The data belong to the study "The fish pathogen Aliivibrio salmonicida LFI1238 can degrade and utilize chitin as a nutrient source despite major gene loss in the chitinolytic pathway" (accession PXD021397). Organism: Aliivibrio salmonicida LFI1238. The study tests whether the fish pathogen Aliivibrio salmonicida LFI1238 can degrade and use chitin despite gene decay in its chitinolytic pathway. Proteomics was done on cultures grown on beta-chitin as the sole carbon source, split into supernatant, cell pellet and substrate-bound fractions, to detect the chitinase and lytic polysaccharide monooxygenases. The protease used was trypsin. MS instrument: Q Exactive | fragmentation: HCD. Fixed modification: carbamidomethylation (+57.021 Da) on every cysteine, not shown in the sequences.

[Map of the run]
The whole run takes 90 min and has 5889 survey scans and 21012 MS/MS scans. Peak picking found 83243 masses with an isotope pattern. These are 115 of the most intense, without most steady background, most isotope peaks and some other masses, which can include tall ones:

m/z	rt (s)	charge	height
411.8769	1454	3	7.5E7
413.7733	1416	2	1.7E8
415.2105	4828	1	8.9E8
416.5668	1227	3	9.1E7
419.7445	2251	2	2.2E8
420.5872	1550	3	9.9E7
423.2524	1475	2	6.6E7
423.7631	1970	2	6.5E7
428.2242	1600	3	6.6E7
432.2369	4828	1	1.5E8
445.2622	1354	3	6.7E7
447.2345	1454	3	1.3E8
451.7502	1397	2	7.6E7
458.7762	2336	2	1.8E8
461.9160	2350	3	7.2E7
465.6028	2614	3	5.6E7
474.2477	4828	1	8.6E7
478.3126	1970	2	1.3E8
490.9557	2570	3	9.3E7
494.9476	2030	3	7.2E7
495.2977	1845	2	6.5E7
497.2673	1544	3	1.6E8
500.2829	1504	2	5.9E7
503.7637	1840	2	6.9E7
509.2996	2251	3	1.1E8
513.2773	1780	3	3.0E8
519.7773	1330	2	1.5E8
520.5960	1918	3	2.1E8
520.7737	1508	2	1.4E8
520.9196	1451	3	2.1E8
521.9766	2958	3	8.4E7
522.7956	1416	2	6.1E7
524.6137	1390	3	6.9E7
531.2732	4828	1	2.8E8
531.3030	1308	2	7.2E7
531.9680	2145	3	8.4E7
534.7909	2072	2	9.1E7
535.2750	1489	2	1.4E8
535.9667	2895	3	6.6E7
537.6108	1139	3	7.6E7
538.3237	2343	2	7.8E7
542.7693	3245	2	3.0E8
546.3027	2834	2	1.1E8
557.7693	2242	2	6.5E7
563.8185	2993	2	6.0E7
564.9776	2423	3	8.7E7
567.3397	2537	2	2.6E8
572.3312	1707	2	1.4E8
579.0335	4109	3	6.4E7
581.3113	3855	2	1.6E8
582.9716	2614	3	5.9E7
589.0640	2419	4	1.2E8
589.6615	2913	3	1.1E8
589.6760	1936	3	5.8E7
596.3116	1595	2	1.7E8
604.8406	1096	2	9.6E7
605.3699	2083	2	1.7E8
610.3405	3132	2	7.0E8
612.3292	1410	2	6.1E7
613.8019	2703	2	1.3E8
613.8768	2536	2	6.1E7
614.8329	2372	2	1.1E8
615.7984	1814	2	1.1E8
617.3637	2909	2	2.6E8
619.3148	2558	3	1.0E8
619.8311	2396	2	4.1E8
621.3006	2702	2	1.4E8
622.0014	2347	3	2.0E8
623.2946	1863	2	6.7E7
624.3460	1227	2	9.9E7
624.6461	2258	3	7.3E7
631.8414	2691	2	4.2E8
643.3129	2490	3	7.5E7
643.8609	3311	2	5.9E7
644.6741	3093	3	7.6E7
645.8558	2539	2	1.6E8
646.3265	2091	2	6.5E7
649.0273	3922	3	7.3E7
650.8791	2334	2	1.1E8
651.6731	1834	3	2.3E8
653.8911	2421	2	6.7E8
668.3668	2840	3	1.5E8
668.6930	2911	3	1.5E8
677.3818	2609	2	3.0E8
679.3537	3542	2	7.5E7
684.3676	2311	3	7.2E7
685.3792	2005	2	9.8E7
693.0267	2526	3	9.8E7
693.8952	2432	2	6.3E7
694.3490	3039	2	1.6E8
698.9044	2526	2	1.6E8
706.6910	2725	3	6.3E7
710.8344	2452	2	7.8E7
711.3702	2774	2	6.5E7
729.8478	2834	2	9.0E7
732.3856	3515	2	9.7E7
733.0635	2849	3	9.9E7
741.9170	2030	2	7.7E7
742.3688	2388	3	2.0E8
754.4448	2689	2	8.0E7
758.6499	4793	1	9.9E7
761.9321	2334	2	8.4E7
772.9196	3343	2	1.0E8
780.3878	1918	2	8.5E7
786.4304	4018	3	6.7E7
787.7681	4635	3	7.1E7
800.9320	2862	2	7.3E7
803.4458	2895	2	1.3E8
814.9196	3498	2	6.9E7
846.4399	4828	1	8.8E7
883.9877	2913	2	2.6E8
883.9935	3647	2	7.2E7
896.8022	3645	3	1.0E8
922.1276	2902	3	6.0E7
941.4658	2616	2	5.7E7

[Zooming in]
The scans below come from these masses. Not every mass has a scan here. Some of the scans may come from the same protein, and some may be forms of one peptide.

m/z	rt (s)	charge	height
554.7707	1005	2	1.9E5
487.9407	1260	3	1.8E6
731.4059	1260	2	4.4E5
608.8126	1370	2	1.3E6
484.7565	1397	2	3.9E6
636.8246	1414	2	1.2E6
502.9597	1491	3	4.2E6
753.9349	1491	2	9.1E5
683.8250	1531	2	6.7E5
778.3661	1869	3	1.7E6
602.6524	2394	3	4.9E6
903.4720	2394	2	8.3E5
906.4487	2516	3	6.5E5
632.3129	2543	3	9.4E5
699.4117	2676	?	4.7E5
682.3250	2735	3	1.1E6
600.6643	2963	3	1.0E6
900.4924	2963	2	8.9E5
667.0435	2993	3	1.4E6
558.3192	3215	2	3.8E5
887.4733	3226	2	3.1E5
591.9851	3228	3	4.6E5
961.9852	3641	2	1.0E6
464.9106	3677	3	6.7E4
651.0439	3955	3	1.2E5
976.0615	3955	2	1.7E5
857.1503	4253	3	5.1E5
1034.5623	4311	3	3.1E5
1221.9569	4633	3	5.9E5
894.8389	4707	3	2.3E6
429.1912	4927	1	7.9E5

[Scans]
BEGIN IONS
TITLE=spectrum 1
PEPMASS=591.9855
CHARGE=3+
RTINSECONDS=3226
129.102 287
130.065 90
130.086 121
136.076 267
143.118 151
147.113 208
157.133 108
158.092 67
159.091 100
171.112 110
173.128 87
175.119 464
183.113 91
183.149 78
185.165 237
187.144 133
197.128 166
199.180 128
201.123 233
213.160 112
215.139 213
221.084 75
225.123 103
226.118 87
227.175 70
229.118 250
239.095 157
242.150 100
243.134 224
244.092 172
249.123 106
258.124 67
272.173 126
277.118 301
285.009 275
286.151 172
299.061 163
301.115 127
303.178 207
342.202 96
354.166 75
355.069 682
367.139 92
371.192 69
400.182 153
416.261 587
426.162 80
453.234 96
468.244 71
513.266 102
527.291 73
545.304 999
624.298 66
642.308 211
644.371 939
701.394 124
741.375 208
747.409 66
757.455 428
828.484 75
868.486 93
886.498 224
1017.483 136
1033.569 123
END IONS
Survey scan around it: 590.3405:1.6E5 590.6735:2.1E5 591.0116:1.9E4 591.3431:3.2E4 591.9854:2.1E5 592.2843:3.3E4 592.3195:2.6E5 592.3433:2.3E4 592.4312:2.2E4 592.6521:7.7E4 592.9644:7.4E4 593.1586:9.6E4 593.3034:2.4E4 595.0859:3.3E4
Peptide call: VGDQIEVFEIVEIQR [99%]
Ion assignments: y4 (545.304), y5 (644.371), y3 (416.261), y1 (175.119), y6 (757.455), int. FE (277.118), a2 (129.102), int. EV (229.118), int. IV-CO (185.165), int. EV-CO (201.123), y7 (886.498), int. IE (243.134), int. IE-CO (215.139), b6 (642.308), b7 (741.375), y2 (303.178), int. DQ (244.092), y2-NH3 (286.151), b4 (400.182), b9 (1017.483), int. GDQ (301.115), y8 (1033.569), int. IV (213.160), int. FE-CO (249.123), int. IE-H2O (225.123), b5 (513.266), int. QI (242.150), int. IEV (342.202), y7-H2O (868.486), y4-H2O (527.291), int. QIE (371.192), y1-NH3 (158.092), b6-H2O (624.298)

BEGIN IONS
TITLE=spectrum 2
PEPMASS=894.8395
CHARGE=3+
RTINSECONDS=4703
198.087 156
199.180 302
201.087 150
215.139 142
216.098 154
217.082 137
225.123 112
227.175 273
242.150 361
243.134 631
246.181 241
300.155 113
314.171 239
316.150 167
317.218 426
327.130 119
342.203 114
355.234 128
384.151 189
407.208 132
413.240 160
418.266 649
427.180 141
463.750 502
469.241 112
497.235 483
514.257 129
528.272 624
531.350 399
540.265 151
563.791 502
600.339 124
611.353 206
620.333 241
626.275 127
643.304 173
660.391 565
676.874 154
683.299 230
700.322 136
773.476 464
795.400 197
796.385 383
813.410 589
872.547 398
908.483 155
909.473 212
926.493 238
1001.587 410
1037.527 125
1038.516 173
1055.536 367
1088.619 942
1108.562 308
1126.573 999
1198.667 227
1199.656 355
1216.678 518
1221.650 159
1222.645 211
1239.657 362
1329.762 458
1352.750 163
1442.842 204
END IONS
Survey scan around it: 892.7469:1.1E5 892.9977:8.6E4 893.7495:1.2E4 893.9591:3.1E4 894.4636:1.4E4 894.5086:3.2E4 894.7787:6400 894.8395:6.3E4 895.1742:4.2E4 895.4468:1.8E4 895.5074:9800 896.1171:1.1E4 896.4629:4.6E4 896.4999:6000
Peptide call: QGTNIEGLLEAILLQSEVLELTAVK at M+1 [99%]
Ion assignments: b11 (1126.573), y10 (1088.619), y4 (418.266), int. IE (243.134), b8 (813.410), y6 (660.391), y11 (1216.678), b5-NH3 (497.235), y7 (773.476), y12 (1329.762), y3 (317.218), y9 (1001.587), y5 (531.350), y8 (872.547), b8-NH3 (796.385), b10 (1055.536), b12 (1239.657), int. LQ (242.150), y11-NH3 (1199.656), b11-H2O (1108.562), int. LL-CO (199.180), int. LL (227.175), y2 (246.181), int. LEA (314.171), b9 (926.493), b7-NH3 (683.299), y11-H2O (1198.667), b9-NH3 (909.473), b12-H2O isotope (1222.645), y13 (1442.842), b8-H2O (795.400), b4-NH3 (384.151), b10-NH3 (1038.516), b6 (643.304), int. SEV (316.150), b13 (1352.750), int. IEGL (413.240), b12-H2O (1221.650), int. TN-H2O (198.087), b9-H2O (908.483), int. TN (216.098), int. EA (201.087), int. LT (215.139), int. SE (217.082), b7 (700.322), b5 (514.257), int. LLQ (355.234), b6-NH3 (626.275), b10-H2O (1037.527), int. EVL (342.203), int. IEG (300.155), int. IE-H2O (225.123)

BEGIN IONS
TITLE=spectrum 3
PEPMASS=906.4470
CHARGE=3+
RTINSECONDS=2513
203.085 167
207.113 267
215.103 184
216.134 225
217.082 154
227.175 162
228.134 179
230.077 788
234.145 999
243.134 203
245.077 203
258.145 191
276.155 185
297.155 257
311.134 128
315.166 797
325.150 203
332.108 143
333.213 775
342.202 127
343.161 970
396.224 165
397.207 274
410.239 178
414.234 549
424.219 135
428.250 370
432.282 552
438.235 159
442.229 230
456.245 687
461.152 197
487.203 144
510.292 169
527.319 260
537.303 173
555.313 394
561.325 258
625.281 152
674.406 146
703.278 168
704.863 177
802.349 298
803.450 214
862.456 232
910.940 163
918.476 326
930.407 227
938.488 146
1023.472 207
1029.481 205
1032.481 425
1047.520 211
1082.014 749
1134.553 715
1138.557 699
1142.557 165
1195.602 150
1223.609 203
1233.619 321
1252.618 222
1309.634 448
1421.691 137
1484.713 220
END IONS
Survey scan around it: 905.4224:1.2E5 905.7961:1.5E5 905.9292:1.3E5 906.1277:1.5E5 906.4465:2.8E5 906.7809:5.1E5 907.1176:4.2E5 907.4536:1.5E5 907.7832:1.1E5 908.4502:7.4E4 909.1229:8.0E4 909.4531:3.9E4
Peptide call: unassigned

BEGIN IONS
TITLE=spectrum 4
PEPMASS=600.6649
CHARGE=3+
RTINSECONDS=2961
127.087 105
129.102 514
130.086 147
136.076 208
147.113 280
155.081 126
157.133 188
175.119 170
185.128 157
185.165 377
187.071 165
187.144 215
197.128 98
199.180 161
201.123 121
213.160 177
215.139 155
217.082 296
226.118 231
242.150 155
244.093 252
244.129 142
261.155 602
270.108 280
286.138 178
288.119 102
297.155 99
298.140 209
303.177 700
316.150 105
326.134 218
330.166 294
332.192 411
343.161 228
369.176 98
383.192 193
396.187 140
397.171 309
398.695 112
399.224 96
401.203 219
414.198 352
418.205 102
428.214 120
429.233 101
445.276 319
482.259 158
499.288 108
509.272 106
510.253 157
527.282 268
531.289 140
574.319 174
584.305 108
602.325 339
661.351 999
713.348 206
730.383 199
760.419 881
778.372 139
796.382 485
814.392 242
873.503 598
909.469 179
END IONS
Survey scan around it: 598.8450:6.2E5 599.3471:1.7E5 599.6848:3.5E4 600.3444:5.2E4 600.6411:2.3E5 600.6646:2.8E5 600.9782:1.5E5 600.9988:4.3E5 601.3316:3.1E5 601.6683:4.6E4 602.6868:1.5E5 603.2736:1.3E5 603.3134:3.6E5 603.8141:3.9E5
Peptide call: QDVAIGETIIVSELANK [99%]
Ion assignments: y6 (661.351), y7 (760.419), y2 (261.155), y8 (873.503), y1-H2O (129.102), b8-H2O (796.382), y3 (332.192), int. IV-CO (185.165), b4 (414.198), y4 (445.276), b4-NH3 (397.171), int. SE (217.082), int. SEL (330.166), int. GET-H2O (270.108), y1 (147.113), b5 (527.282), b2 (244.093), b8 (814.392), b3 (343.161), int. IGET (401.203), b3-NH3 (326.134), int. TI-CO (187.144), int. VSE-H2O (298.140), b7 (713.348), int. AI-CO (157.133), b9-H2O (909.469), int. DVA (286.138), int. IV (213.160), y5 (574.319), int. GE (187.071), b5-NH3 (510.253), int. AI (185.128), int. AIG (242.150), int. TI (215.139), y1-NH3 (130.086), y2-NH3 (244.129), b4-H2O (396.187), int. ELAN (428.214), b6 (584.305), a5 (499.288), b5-H2O (509.272), int. VSE (316.150), int. GET (288.119), int. IVSE (429.233), int. TI-H2O (197.128), int. DVAI (399.224)

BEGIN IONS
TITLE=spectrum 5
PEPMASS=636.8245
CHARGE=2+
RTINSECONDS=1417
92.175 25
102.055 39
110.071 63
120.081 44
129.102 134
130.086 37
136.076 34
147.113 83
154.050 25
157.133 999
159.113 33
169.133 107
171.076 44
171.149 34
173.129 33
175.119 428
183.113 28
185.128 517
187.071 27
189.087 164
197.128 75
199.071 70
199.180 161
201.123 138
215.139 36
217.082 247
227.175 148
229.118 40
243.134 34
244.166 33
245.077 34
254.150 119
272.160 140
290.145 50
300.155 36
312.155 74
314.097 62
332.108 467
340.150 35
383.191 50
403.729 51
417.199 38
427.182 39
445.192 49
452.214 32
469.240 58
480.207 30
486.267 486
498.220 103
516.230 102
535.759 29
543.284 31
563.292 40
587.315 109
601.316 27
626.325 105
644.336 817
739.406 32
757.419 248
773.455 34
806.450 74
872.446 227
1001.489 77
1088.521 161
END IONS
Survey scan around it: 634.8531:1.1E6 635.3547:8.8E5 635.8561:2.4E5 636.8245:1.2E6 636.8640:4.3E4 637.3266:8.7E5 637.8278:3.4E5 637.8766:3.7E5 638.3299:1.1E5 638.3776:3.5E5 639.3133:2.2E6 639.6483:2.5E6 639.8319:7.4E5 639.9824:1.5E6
Peptide call: ALSEDIGTPVDR [99%]
Ion assignments: a2 (157.133), y6 (644.336), b2 (185.128), y4 (486.267), int. SED (332.108), y1 (175.119), y7 (757.419), int. SE (217.082), y8 (872.446), int. SE-CO (189.087), y10 (1088.521), b3 (272.160), int. LS (201.123), b3-H2O (254.150), y5 (587.315), int. PV-CO (169.133), y6-H2O (626.325), b5-H2O (498.220), b5 (516.230), y9 (1001.489), int. PV (197.128), int. PVD (312.155), int. SE-H2O (199.071), int. SED-H2O (314.097), y4-NH3 (469.240), b4-H2O (383.191), y2 (290.145), int. LSED (445.192), int. DI (229.118), imm E (102.055), int. ED (245.077), int. LS-CO (173.129), a3 (244.166), y7-H2O (739.406), y10-H2O 2+ (535.759), int. LS-H2O (183.113)

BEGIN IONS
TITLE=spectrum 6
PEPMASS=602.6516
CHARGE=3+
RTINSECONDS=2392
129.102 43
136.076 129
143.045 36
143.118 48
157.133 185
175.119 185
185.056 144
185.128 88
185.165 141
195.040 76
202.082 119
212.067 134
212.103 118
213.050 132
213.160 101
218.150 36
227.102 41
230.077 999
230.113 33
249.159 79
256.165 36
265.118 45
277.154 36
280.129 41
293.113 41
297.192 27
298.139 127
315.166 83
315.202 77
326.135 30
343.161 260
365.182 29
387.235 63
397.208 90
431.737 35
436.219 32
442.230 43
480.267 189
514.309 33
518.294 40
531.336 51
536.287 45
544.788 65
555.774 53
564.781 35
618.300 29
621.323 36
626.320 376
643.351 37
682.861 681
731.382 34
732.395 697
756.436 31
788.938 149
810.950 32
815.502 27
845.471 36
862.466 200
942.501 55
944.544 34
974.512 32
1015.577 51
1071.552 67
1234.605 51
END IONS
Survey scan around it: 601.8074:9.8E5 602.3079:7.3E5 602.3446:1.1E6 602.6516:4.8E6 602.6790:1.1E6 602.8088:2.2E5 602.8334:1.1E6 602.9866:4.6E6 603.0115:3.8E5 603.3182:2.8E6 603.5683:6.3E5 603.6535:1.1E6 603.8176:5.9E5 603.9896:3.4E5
Peptide call: DNIVIYEGELESLRR [99%]
Ion assignments: b2 (230.077), y12 2+ (732.395), y11 2+ (682.861), y10 2+ (626.320), b3 (343.161), y8 2+ (480.267), y1 (175.119), y13 2+ (788.938), int. IV-CO (185.165), b2-H2O (212.067), b2-NH3 (213.050), imm Y (136.076), a2 (202.082), int. IV (213.160), a3 (315.166), int. IY-CO (249.159), y9-NH3 (1071.552), y9 2+ (544.788), y6 2+ (387.235), y8-NH3 (942.501), y4 (531.336), y10-NH3 (1234.605), int. YE-CO (265.118), b4 (442.230), int. YE (293.113), y5-NH3 (643.351), int. IY (277.154), y4-NH3 (514.309), y6-NH3 (756.436), b3-NH3 (326.135)

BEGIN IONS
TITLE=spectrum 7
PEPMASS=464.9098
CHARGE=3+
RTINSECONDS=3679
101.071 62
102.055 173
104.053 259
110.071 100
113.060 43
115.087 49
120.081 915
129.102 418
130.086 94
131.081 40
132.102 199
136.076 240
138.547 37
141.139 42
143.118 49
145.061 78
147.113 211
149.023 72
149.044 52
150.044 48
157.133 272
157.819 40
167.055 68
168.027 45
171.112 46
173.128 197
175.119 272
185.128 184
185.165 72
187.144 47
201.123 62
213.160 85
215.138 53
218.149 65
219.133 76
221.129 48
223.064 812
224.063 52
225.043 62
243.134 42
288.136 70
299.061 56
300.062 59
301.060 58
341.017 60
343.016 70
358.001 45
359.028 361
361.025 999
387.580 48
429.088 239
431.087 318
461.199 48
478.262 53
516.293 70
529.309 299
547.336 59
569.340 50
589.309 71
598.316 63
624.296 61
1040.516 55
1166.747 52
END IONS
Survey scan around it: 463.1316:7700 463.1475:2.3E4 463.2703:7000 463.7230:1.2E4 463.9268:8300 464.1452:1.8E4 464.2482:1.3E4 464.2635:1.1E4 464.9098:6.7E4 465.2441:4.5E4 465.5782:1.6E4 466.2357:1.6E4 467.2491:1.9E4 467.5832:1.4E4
Peptide call: unassigned

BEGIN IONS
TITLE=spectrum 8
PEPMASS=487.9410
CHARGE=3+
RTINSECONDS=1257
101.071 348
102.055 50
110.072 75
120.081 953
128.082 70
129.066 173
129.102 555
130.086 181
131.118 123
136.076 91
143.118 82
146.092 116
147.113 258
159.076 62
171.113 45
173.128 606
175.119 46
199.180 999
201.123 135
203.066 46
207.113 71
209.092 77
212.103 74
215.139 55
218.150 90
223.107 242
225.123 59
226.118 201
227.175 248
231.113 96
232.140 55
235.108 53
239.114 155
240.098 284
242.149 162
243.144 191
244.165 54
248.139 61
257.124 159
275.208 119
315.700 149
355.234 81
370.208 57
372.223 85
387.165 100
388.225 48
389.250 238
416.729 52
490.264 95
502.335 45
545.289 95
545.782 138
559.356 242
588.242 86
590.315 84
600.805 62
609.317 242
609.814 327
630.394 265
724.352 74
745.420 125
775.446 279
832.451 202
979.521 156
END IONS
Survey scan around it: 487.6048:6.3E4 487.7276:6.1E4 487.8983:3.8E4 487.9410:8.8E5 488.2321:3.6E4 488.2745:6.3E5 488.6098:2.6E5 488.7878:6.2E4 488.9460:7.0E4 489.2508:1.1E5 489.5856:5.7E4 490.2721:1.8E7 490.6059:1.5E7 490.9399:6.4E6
Peptide call: LLQQFSDAGINKK [99%]
Ion assignments: a2 (199.180), imm F (120.081), y1-H2O (129.102), imm Q (101.071), y11-NH3 2+ (609.814), y6 (630.394), y1 (147.113), b2 (227.175), y11-H2O 2+ (609.317), y5 (559.356), y3 (389.250), y8 (832.451), int. NK (243.144), y1-NH3 (130.086), int. AG (129.066), int. LQ (242.149), int. QQ (257.124), y9 (979.521), y6 2+ (315.700), y10-NH3 2+ (545.782), y7 (745.420), y2 (275.208), y9 2+ (490.264), y10-H2O 2+ (545.289), y3-NH3 (372.223), int. GI-CO (143.118), b3 (355.234), int. FS-CO (207.113), int. LQQ (370.208), int. FS (235.108), y8 2+ (416.729), int. SD (203.066), int. GI (171.113), y4 (502.335)

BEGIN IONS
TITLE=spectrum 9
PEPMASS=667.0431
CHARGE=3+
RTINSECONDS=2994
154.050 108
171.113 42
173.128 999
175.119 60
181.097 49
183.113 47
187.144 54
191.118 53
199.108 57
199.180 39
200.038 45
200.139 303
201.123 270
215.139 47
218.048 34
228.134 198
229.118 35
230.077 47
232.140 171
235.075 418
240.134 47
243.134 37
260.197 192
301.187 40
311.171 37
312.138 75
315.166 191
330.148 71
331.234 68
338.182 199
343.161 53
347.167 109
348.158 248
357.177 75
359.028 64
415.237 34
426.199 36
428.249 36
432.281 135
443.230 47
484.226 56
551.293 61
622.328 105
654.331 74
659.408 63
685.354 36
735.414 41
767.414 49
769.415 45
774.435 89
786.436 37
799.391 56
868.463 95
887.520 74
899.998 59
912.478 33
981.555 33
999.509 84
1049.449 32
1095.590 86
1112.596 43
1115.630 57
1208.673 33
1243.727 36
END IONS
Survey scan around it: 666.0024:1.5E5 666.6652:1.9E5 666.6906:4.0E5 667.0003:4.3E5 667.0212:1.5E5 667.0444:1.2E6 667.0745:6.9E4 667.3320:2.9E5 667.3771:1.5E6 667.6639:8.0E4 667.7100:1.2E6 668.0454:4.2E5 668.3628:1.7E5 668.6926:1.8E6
Peptide call: SINLEAQKDILDNITAKL [99%]
Ion assignments: a2 (173.128), int. AK (200.139), b2 (201.123), int. IN (228.134), y2 (260.197), b3 (315.166), y4 (432.281), y7 (774.435), b9 (999.509), int. NLE (357.177), y8 (887.520), y3 (331.234), y6 (659.408), y16 2+ (899.998), y10 (1115.630), int. IT-CO (187.144), int. LDN (343.161), int. IT (215.139), int. DN (230.077), b2-H2O (183.113), b10 (1112.596), int. TAK (301.187), int. LE (243.134), y14 2+ (786.436), b4 (428.249), y11 (1243.727), int. DI (229.118)
Looks chimeric with: AFYDHWATGLTLAVNYR (3+, m/z 666.67): y1 (175.119), y2 (338.182), y4 (551.293), y5 (622.328), y6 (735.414), b9 (1049.449)

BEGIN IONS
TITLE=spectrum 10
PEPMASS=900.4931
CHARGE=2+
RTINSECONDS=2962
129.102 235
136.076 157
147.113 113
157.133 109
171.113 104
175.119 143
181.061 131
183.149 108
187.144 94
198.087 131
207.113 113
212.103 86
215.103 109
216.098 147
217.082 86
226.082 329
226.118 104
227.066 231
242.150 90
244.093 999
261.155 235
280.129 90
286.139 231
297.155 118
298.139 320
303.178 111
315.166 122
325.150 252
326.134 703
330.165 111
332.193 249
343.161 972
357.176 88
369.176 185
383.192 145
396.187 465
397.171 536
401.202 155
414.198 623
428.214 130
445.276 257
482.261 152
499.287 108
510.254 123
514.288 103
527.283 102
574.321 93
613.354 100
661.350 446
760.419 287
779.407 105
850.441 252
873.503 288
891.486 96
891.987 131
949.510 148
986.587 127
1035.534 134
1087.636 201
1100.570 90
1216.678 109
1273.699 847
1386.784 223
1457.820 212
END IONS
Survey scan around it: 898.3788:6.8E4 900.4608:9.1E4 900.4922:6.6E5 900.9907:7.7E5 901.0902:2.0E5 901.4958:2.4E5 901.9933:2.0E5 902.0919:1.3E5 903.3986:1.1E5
Same neutral mass as scan 4, at another charge and at about the same time. Shared peaks include scan 4's y1, y2, y3, y4, y5, y6, y7 and y8.
Peptide call: QDVAIGETIIVSELANK [99%]
Ion assignments: b2 (244.093), b3 (343.161), y12 (1273.699), b3-NH3 (326.134), b4 (414.198), b4-NH3 (397.171), b4-H2O (396.187), y6 (661.350), b2-H2O (226.082), y8 (873.503), y7 (760.419), y4 (445.276), b3-H2O (325.150), y3 (332.193), y2 (261.155), y1-H2O (129.102), int. DVA (286.139), b2-NH3 (227.066), y13 (1386.784), y14 (1457.820), y10 (1087.636), int. IGET (401.202), a2 (216.098), precursor-H2O 2+ isotope (891.987), int. ELAN (428.214), y9 (986.587), b5-NH3 (510.254), a3 (315.166), y1 (147.113), int. SEL (330.165), y11 (1216.678), int. DV (215.103), a5 (499.287), int. VA (171.113), b5 (527.283), precursor-H2O 2+ (891.486), y5 (574.321), int. AIG (242.150), int. SE (217.082)

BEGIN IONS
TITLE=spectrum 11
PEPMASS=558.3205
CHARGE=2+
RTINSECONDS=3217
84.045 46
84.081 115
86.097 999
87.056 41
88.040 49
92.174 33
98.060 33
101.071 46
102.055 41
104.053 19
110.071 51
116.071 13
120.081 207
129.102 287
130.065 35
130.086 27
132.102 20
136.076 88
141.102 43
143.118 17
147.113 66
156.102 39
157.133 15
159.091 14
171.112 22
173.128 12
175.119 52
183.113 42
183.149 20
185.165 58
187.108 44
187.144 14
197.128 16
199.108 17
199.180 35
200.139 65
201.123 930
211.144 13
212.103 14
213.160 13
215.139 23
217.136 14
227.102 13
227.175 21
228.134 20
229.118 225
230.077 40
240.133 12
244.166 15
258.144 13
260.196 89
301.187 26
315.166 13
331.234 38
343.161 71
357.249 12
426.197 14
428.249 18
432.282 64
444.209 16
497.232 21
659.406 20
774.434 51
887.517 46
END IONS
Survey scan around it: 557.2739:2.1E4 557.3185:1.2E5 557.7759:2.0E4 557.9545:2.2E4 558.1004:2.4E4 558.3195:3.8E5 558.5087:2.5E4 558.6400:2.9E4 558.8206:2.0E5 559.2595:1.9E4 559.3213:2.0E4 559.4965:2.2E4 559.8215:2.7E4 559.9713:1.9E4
Relative to scan 9, the neutral mass is about 883.48 Da lighter. The peaks in common include that scan's y2, y3, y4, y6, y7 and y8. Moved by the same mass: that scan's b10 to 229.118 (b2 here).
Peptide call: DILDNITAKL [99%]
Ion assignments: imm L/I (86.097), a2 (201.123), b2 (229.118), imm K-NH3 (84.081), y2 (260.196), int. LDN (343.161), int. AK (200.139), y4 (432.282), y7 (774.434), a1 (88.040), y8 (887.517), imm N (87.056), int. DN (230.077), y3 (331.234), int. IL-CO (199.180), int. TAK (301.187), int. IT (215.139), int. IL (227.175), int. NI (228.134), y1 (132.102), y6 (659.406), int. DNIT (444.209), int. IT-H2O (197.128), int. IT-CO (187.144)

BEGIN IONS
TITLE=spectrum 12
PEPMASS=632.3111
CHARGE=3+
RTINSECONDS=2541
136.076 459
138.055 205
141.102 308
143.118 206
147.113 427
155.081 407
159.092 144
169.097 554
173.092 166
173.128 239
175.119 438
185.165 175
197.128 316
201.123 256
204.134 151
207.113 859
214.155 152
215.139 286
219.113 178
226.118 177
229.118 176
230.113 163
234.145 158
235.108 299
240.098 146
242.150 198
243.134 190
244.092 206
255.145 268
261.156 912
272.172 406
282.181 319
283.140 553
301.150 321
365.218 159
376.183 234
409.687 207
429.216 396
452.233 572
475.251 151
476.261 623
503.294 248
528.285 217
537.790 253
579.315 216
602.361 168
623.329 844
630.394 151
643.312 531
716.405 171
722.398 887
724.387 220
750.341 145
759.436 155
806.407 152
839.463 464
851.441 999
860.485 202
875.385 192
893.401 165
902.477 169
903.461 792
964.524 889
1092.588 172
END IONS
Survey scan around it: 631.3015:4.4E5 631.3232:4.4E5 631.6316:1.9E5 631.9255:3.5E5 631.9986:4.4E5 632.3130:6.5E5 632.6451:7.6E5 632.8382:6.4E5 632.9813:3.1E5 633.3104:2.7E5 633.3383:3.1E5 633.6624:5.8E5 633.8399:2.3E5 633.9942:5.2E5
Peptide call: no confident match

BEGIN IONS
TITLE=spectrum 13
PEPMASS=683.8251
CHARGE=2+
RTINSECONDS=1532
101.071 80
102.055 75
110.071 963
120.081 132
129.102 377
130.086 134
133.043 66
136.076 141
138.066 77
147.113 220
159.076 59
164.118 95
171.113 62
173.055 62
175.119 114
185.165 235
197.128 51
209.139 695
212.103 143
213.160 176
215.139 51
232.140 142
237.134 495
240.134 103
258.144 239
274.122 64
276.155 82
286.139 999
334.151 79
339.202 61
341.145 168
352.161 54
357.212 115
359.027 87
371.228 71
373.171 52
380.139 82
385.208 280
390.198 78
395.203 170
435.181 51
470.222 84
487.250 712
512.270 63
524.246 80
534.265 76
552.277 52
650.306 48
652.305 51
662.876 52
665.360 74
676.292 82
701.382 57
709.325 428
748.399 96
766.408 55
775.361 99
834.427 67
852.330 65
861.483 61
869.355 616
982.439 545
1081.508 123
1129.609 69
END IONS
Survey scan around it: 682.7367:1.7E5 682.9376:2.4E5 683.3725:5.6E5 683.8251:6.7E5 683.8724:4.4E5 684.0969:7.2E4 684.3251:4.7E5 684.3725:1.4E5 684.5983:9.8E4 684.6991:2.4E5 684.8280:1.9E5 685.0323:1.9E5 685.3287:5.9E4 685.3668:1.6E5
Peptide call: GDIVLCGQEYGR [99%]
Ion assignments: b3 (286.139), y7 (869.355), y8 (982.439), y6 (709.325), b4 (385.208), a3 (258.144), y3 (395.203), y2 (232.140), imm Y (136.076), y9 (1081.508), a4 (357.212), y1 (175.119), imm Q (101.071), y4 (524.246), imm E (102.055), imm C(cam) (133.043), y7-NH3 (852.330), b2 (173.055), y5 (652.305), y7 2+ (435.181)
Looks chimeric with: HVDSLITIPNEK (2+, m/z 683.37): y1 (147.113), b2 (237.134), y2 (276.155), b3 (352.161), y3 (390.198), y4 (487.250), b5 (552.277), b6 (665.360), y6 (701.382), b7 (766.408), y10 (1129.609)

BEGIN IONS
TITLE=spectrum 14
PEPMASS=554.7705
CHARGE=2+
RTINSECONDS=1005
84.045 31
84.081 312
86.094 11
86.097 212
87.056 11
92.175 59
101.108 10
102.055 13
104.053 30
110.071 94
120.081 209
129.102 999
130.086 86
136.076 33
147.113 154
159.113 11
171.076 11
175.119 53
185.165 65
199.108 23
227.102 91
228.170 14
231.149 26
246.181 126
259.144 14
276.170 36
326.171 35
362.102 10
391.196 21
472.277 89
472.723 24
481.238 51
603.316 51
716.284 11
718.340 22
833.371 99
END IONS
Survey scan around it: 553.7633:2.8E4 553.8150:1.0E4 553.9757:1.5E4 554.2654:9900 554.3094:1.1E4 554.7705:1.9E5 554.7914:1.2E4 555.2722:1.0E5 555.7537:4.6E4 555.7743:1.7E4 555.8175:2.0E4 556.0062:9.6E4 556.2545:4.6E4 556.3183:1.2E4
Peptide call: FKDDMPEVK [99%]
Ion assignments: y1-H2O (129.102), imm K-NH3 (84.081), imm F (120.081), y1 (147.113), y2 (246.181), y7 (833.371), y4 (472.277), y1-NH3 (130.086), y5 (603.316), y8 2+ (481.238), b2 (276.170), int. PEV (326.171), imm E-H2O (84.045), imm M (104.053), y8-NH3 2+ (472.723), y6 (718.340), b3 (391.196), y2-H2O (228.170), b2-NH3 (259.144), imm E (102.055), imm K (101.108), int. DDM (362.102)

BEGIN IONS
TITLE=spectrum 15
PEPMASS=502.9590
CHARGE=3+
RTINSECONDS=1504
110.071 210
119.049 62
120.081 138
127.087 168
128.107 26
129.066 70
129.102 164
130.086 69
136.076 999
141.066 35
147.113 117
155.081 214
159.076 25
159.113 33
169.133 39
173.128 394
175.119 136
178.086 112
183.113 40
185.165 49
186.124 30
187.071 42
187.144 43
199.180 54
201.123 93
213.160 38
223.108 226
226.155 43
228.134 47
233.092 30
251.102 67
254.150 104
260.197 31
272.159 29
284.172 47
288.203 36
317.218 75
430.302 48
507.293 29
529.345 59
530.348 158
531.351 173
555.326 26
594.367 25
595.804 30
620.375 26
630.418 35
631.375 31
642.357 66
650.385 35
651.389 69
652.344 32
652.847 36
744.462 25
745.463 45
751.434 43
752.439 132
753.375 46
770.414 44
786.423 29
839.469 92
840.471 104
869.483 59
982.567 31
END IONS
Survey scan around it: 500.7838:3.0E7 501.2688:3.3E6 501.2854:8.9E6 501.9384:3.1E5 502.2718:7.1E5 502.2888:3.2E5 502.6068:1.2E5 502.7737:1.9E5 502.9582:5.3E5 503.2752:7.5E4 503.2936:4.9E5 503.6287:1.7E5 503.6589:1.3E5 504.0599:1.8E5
Peptide call: GPVATVLVQSGTLHK [99%]
Ion assignments: b2 (155.081), imm H (110.071), a2 (127.087), y1-H2O (129.102), y1 (147.113), b3 (254.150), y1-NH3 (130.086), y6 (642.357), y8 (869.483), y2 (284.172), y7 (770.414), a3 (226.155), y9 (982.567), int. VAT (272.159), b6-H2O (507.293), b7-H2O (620.375), y5 (555.326)

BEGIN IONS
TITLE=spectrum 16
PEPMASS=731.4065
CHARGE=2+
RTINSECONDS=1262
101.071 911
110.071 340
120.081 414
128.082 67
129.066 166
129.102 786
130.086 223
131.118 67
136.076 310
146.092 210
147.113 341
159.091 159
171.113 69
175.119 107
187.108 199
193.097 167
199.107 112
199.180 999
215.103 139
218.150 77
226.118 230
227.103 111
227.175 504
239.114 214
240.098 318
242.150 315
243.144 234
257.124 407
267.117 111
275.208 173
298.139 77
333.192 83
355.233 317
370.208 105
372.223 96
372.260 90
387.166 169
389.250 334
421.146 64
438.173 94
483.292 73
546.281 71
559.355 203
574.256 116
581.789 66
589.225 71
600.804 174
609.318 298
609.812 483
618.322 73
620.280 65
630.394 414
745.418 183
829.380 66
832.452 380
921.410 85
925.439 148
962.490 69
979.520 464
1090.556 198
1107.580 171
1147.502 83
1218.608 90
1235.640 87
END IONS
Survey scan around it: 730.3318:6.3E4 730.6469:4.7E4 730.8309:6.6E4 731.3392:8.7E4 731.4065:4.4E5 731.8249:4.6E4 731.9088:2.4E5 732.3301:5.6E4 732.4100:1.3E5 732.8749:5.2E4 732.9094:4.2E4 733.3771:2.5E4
The same neutral mass as scan 8, at another charge and at about the same time. Shared peaks include scan 8's y1, y2, y3, y5, y6, y7, y8 and y9.
Peptide call: LLQQFSDAGINKK [99%]
Ion assignments: a2 (199.180), imm Q (101.071), y1-H2O (129.102), b2 (227.175), y11-NH3 2+ (609.812), y9 (979.520), imm F (120.081), y6 (630.394), int. QQ (257.124), y8 (832.452), y1 (147.113), y3 (389.250), b3 (355.233), int. LQ (242.150), y11-H2O 2+ (609.318), int. NK (243.144), y1-NH3 (130.086), y5 (559.355), y10-NH3 (1090.556), y7 (745.418), y2 (275.208), y10 (1107.580), int. AG (129.066), int. LQQ (370.208), y3-NH3 (372.223), y11-NH3 (1218.608), y11 (1235.640), y11 2+ (618.322), b4 (483.292), y9-NH3 (962.490), int. GI (171.113)

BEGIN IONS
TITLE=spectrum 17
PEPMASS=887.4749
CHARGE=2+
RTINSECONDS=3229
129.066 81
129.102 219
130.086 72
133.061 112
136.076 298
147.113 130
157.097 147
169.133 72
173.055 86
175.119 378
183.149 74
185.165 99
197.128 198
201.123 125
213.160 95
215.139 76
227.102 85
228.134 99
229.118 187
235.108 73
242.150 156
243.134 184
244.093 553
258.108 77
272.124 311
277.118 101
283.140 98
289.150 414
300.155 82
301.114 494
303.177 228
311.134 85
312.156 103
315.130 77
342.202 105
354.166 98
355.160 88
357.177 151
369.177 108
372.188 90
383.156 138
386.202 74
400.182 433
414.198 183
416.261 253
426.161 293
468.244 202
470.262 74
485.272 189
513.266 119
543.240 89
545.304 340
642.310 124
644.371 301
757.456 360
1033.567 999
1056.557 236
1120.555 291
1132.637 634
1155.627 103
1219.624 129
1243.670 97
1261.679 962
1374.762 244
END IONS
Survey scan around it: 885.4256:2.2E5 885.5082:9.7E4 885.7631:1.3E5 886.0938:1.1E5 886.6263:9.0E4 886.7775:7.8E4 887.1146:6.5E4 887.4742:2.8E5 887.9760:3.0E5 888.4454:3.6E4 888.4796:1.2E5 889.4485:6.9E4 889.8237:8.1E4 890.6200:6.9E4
The same neutral mass as scan 1, in a different charge state and at about the same time. The peaks in common include that scan's b6, y1, y2, y3, y4, y5, y6 and y8.
Peptide call: VGDQIEVFEIVEIQR [99%]
Ion assignments: y8 (1033.567), y10 (1261.679), y9 (1132.637), int. DQ (244.093), int. GDQ (301.114), b4 (400.182), y1 (175.119), y6 (757.456), y4 (545.304), b3 (272.124), y5 (644.371), y3 (416.261), y11 (1374.762), y2 (303.177), a2 (129.102), a5 (485.272), int. EV (229.118), int. IE (243.134), int. GDQI (414.198), int. QI (242.150), int. DQI (357.177), b2 (157.097), b4-NH3 (383.156), int. EV-CO (201.123), b6 (642.310), b5 (513.266), int. IEV (342.202), int. FE (277.118), int. IV-CO (185.165), y10-H2O (1243.670), int. IV (213.160), a4 (372.188), int. GD (173.055), int. IE-CO (215.139), int. QIEV (470.262)

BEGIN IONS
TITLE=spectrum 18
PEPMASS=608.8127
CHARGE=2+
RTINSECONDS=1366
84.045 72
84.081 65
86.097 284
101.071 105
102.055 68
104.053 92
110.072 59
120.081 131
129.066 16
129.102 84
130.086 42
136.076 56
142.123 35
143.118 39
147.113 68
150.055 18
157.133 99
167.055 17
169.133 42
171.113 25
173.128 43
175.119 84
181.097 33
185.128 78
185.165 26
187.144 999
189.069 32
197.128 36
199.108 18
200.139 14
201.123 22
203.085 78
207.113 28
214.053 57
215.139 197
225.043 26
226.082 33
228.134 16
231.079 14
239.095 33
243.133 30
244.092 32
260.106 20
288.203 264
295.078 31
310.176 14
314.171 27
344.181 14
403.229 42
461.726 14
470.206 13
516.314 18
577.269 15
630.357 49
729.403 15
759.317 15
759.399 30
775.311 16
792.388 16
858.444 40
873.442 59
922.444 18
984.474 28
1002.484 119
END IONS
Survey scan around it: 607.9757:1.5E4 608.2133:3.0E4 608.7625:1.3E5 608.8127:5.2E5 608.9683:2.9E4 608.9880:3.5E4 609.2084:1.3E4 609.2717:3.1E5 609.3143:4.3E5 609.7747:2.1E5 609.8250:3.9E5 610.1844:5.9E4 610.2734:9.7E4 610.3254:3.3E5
Peptide call: TIENENLDLR [99%]
Ion assignments: a2 (187.144), imm L/I (86.097), y2 (288.203), b2 (215.139), y8 (1002.484), y1 (175.119), imm E-H2O (84.045), imm E (102.055), y7 (873.442), y5 (630.357), y3 (403.229), b2-H2O (197.128), int. EN-H2O (226.082), int. EN (244.092), y6 (759.399), int. IE (243.133), y8-H2O (984.474), y4 (516.314), int. NL (228.134), int. NL-CO (200.139), b3 (344.181)

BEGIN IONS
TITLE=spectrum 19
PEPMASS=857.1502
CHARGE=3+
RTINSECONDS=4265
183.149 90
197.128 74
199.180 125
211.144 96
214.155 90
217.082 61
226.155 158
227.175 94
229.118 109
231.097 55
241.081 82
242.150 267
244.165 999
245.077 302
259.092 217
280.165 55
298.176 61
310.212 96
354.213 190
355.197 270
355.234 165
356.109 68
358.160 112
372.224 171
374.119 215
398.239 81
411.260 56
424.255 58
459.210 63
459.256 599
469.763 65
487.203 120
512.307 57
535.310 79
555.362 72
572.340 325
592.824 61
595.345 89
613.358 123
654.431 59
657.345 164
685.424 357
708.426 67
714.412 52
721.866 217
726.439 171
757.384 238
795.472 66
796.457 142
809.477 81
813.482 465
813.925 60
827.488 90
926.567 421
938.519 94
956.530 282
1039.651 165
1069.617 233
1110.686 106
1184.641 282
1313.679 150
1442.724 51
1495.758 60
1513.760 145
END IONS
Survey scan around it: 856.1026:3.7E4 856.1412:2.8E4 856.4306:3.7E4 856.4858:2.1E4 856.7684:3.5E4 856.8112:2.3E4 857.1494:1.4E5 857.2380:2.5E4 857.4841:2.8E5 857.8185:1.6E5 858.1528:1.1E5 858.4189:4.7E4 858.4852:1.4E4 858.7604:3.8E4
Peptide call: none found

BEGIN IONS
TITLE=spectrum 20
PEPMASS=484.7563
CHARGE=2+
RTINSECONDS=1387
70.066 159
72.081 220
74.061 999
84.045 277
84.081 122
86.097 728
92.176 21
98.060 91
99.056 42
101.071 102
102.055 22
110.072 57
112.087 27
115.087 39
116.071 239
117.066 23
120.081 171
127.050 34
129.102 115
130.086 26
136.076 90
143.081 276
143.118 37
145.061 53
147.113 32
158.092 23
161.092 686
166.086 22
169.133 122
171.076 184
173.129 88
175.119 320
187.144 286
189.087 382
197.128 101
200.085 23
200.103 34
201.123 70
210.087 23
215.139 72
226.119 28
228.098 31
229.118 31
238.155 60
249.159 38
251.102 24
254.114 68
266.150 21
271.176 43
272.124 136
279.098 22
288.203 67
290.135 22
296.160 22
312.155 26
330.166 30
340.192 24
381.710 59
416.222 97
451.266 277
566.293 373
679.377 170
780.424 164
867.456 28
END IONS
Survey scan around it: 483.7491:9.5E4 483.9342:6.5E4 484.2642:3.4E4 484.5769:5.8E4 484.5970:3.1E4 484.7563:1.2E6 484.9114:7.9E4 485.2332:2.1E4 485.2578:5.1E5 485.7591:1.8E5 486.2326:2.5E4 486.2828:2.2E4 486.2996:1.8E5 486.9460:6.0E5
Peptide call: TSTLDYIR [99%]
Ion assignments: a1 (74.061), imm L/I (86.097), a2 (161.092), b2 (189.087), y4 (566.293), y1 (175.119), int. TL-CO (187.144), y3 (451.266), b2-H2O (171.076), y5 (679.377), y6 (780.424), b3-H2O (272.124), int. TL-H2O (197.128), imm Y (136.076), int. TL (215.139), int. LD-CO (201.123), y2 (288.203), y6-H2O 2+ (381.710), y2-NH3 (271.176), int. LD (229.118), int. TLD (330.166), y7 (867.456), imm R-NH3 (112.087), int. TLD-H2O (312.155), y5 2+ (340.192), int. DY-CO (251.102), y1-NH3 (158.092), b3 (290.135), int. DY (279.098)

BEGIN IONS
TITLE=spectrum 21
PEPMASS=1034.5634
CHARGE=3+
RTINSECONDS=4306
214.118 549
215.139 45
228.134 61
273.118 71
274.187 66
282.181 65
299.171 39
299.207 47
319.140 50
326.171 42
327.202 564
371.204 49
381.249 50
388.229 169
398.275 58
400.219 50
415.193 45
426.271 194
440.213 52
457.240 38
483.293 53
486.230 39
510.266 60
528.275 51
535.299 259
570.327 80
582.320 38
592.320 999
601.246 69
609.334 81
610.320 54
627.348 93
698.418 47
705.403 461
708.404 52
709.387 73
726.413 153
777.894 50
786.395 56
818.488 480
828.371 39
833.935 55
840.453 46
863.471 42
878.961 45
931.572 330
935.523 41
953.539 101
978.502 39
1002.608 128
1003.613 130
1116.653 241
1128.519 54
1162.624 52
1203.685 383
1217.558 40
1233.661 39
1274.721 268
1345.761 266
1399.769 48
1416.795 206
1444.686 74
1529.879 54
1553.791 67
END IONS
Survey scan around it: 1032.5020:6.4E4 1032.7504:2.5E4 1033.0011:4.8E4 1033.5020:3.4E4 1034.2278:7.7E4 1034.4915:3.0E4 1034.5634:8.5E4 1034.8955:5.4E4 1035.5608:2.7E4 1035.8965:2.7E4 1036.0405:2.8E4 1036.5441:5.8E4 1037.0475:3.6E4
Peptide call: VNIVGSGVGGITETDATLAAASNAILLGFNVR at M+1 [99%]
Ion assignments: y5 (592.320), b3 (327.202), b2 (214.118), y7 (818.488), y6 (705.403), y11 (1203.685), y8 (931.572), y12 (1274.721), y13 (1345.761), y4 (535.299), y10 (1116.653), y14 (1416.795), b4 (426.271), y3 (388.229), b8 (726.413), y9 isotope (1003.613), y9 (1002.608), b11 (953.539), b7 (627.348), b7-H2O (609.334), b6 (570.327), b8-NH3 (709.387), int. ASN (273.118), b17-H2O (1553.791), y2 (274.187), int. NI (228.134), a4 (398.275), b7-NH3 (610.320), y15 (1529.879), b5 (483.293), b8-H2O (708.404), int. GFN (319.140), y3-NH3 (371.204), y14-NH3 (1399.769), a3 (299.207), a8 (698.418), b10 (840.453), int. IT (215.139), b11-H2O (935.523), int. NAI (299.171)

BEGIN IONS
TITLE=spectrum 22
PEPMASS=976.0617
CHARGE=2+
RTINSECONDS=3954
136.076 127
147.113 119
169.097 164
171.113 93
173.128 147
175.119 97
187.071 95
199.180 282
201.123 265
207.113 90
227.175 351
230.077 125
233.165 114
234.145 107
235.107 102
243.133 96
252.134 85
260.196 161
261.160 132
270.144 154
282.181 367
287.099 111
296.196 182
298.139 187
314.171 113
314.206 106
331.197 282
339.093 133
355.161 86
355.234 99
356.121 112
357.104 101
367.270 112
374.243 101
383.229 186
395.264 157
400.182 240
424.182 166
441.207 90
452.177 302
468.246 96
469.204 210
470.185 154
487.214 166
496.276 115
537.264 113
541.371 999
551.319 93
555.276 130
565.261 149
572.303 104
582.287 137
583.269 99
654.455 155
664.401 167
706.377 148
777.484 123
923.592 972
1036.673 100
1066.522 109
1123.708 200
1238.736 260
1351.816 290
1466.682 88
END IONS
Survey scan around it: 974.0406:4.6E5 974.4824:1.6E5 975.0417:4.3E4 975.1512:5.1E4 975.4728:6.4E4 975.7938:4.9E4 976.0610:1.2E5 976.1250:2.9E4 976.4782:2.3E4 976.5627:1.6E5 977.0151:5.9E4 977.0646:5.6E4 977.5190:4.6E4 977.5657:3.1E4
Peptide call: IGNDSILDSIPTALPALLK [99%]
Ion assignments: y5 (541.371), y9 (923.592), int. ALP (282.181), y13 (1351.816), y12 (1238.736), b4 (400.182), b5-H2O (469.204), y11 (1123.708), int. IPTA (383.229), int. SIL-H2O (296.196), b5 (487.214), y2 (260.196), int. LPAL (395.264), y6 (654.455), int. PTA (270.144), b5-NH3 (470.185), b6-H2O (582.287), y1 (147.113), int. GND (287.099), int. SIL (314.206), y10 (1036.673), b6-NH3 (583.269), int. PTALPA (551.319), b2 (171.113), int. PTA-H2O (252.134)

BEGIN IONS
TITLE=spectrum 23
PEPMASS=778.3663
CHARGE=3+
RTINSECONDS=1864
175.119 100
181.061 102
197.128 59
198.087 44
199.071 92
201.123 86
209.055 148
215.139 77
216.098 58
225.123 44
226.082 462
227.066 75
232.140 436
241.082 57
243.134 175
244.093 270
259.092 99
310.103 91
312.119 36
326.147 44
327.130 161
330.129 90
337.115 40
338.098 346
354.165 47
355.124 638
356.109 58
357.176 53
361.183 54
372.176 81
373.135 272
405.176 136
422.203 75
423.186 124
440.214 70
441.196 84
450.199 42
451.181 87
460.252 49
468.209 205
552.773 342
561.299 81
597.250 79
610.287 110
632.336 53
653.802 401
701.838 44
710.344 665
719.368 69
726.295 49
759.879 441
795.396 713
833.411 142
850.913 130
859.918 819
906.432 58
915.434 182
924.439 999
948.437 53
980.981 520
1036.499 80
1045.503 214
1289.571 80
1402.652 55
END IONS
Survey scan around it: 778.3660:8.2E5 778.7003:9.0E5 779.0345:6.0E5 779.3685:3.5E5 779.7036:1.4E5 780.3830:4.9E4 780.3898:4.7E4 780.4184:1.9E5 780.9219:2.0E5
Peptide call: ENELEEAVLSDRDNSATVEGR [99%]
Ion assignments: y17 2+ (924.439), y16 2+ (859.918), y15 2+ (795.396), y13 2+ (710.344), b3-H2O (355.124), y18 2+ (980.981), b2-H2O (226.082), y14 2+ (759.879), y2 (232.140), y12 2+ (653.802), y10 2+ (552.773), b3 (373.135), b2 (244.093), y19 2+ (1045.503), b4-H2O (468.209), y17-H2O 2+ (915.434), int. EL (243.134), y8 (833.411), y16-H2O 2+ (850.913), y11 2+ (610.287), y1 (175.119), int. EE (259.092), int. EEA (330.129), int. LS (201.123), int. ELE (372.176), y5 (561.299), y19-H2O 2+ (1036.499), y12-NH3 (1289.571), b5-H2O (597.250), int. EL-CO (215.139), b2-NH3 (227.066), y7 (719.368), b3-NH3 (356.109), a2 (216.098), int. EE-H2O (241.082), y13-NH3 (1402.652), y3 (361.183), int. NEL (357.176), y6 (632.336), y9 (948.437), b6-H2O (726.295), y4 (460.252), int. ELE-H2O (354.165), int. EL-H2O (225.123), y13-NH3 2+ (701.838), int. EEA-H2O (312.119)

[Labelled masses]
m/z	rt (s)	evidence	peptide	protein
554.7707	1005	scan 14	FKDDMPEVK	infB
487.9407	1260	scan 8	LLQQFSDAGINKK	infB
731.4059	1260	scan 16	LLQQFSDAGINKK	infB
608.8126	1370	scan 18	TIENENLDLR	infB
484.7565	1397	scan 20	TSTLDYIR	infB
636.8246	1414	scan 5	ALSEDIGTPVDR	infB
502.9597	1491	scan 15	GPVATVLVQSGTLHK	infB
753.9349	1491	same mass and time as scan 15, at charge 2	GPVATVLVQSGTLHK	infB
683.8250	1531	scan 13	GDIVLCGQEYGR	infB
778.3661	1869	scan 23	ENELEEAVLSDRDNSATVEGR	infB
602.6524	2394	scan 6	DNIVIYEGELESLRR	infB
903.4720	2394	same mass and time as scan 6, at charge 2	DNIVIYEGELESLRR	infB
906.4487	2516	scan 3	unassigned	-
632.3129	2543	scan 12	unassigned	-
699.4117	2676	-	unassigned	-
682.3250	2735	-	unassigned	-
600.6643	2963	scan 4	QDVAIGETIIVSELANK	infB
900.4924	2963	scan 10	QDVAIGETIIVSELANK	infB
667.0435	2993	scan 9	SINLEAQKDILDNITAKL	atpF
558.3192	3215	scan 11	DILDNITAKL	atpF
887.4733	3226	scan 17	VGDQIEVFEIVEIQR	infB
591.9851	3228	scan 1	VGDQIEVFEIVEIQR	infB
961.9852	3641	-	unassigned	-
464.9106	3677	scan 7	unassigned	-
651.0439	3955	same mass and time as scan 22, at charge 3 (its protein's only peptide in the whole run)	IGNDSILDSIPTALPALLK	Nucleoside triphosphate pyrophosphohydrolase (B6EKM0) (rests on one peptide)
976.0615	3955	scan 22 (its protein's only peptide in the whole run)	IGNDSILDSIPTALPALLK	Nucleoside triphosphate pyrophosphohydrolase (B6EKM0) (rests on one peptide)
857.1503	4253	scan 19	unassigned	-
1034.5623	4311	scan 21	VNIVGSGVGGITETDATLAAASNAILLGFNVR at M+1	infB
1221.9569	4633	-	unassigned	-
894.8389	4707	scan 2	QGTNIEGLLEAILLQSEVLELTAVK at M+1	infB
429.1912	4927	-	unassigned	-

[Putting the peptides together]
- Scans 1, 2, 4, 5, 6, 8, 10, 13, 14, 15, 16, 17, 18, 20, 21 and 23: 13 peptides of Translation initiation factor IF-2 (infB, B6ENE2). These scans cover residues 8-32, 309-325, 371-391, 406-413, 538-562, 580-606, 719-750, 758-767, 834-857 and 874-888 of its 891 residues.
- Scans 9 and 11: 2 peptides of ATP synthase subunit b (atpF, B6EHU1). These scans cover residues 139-156 of its 156 residues.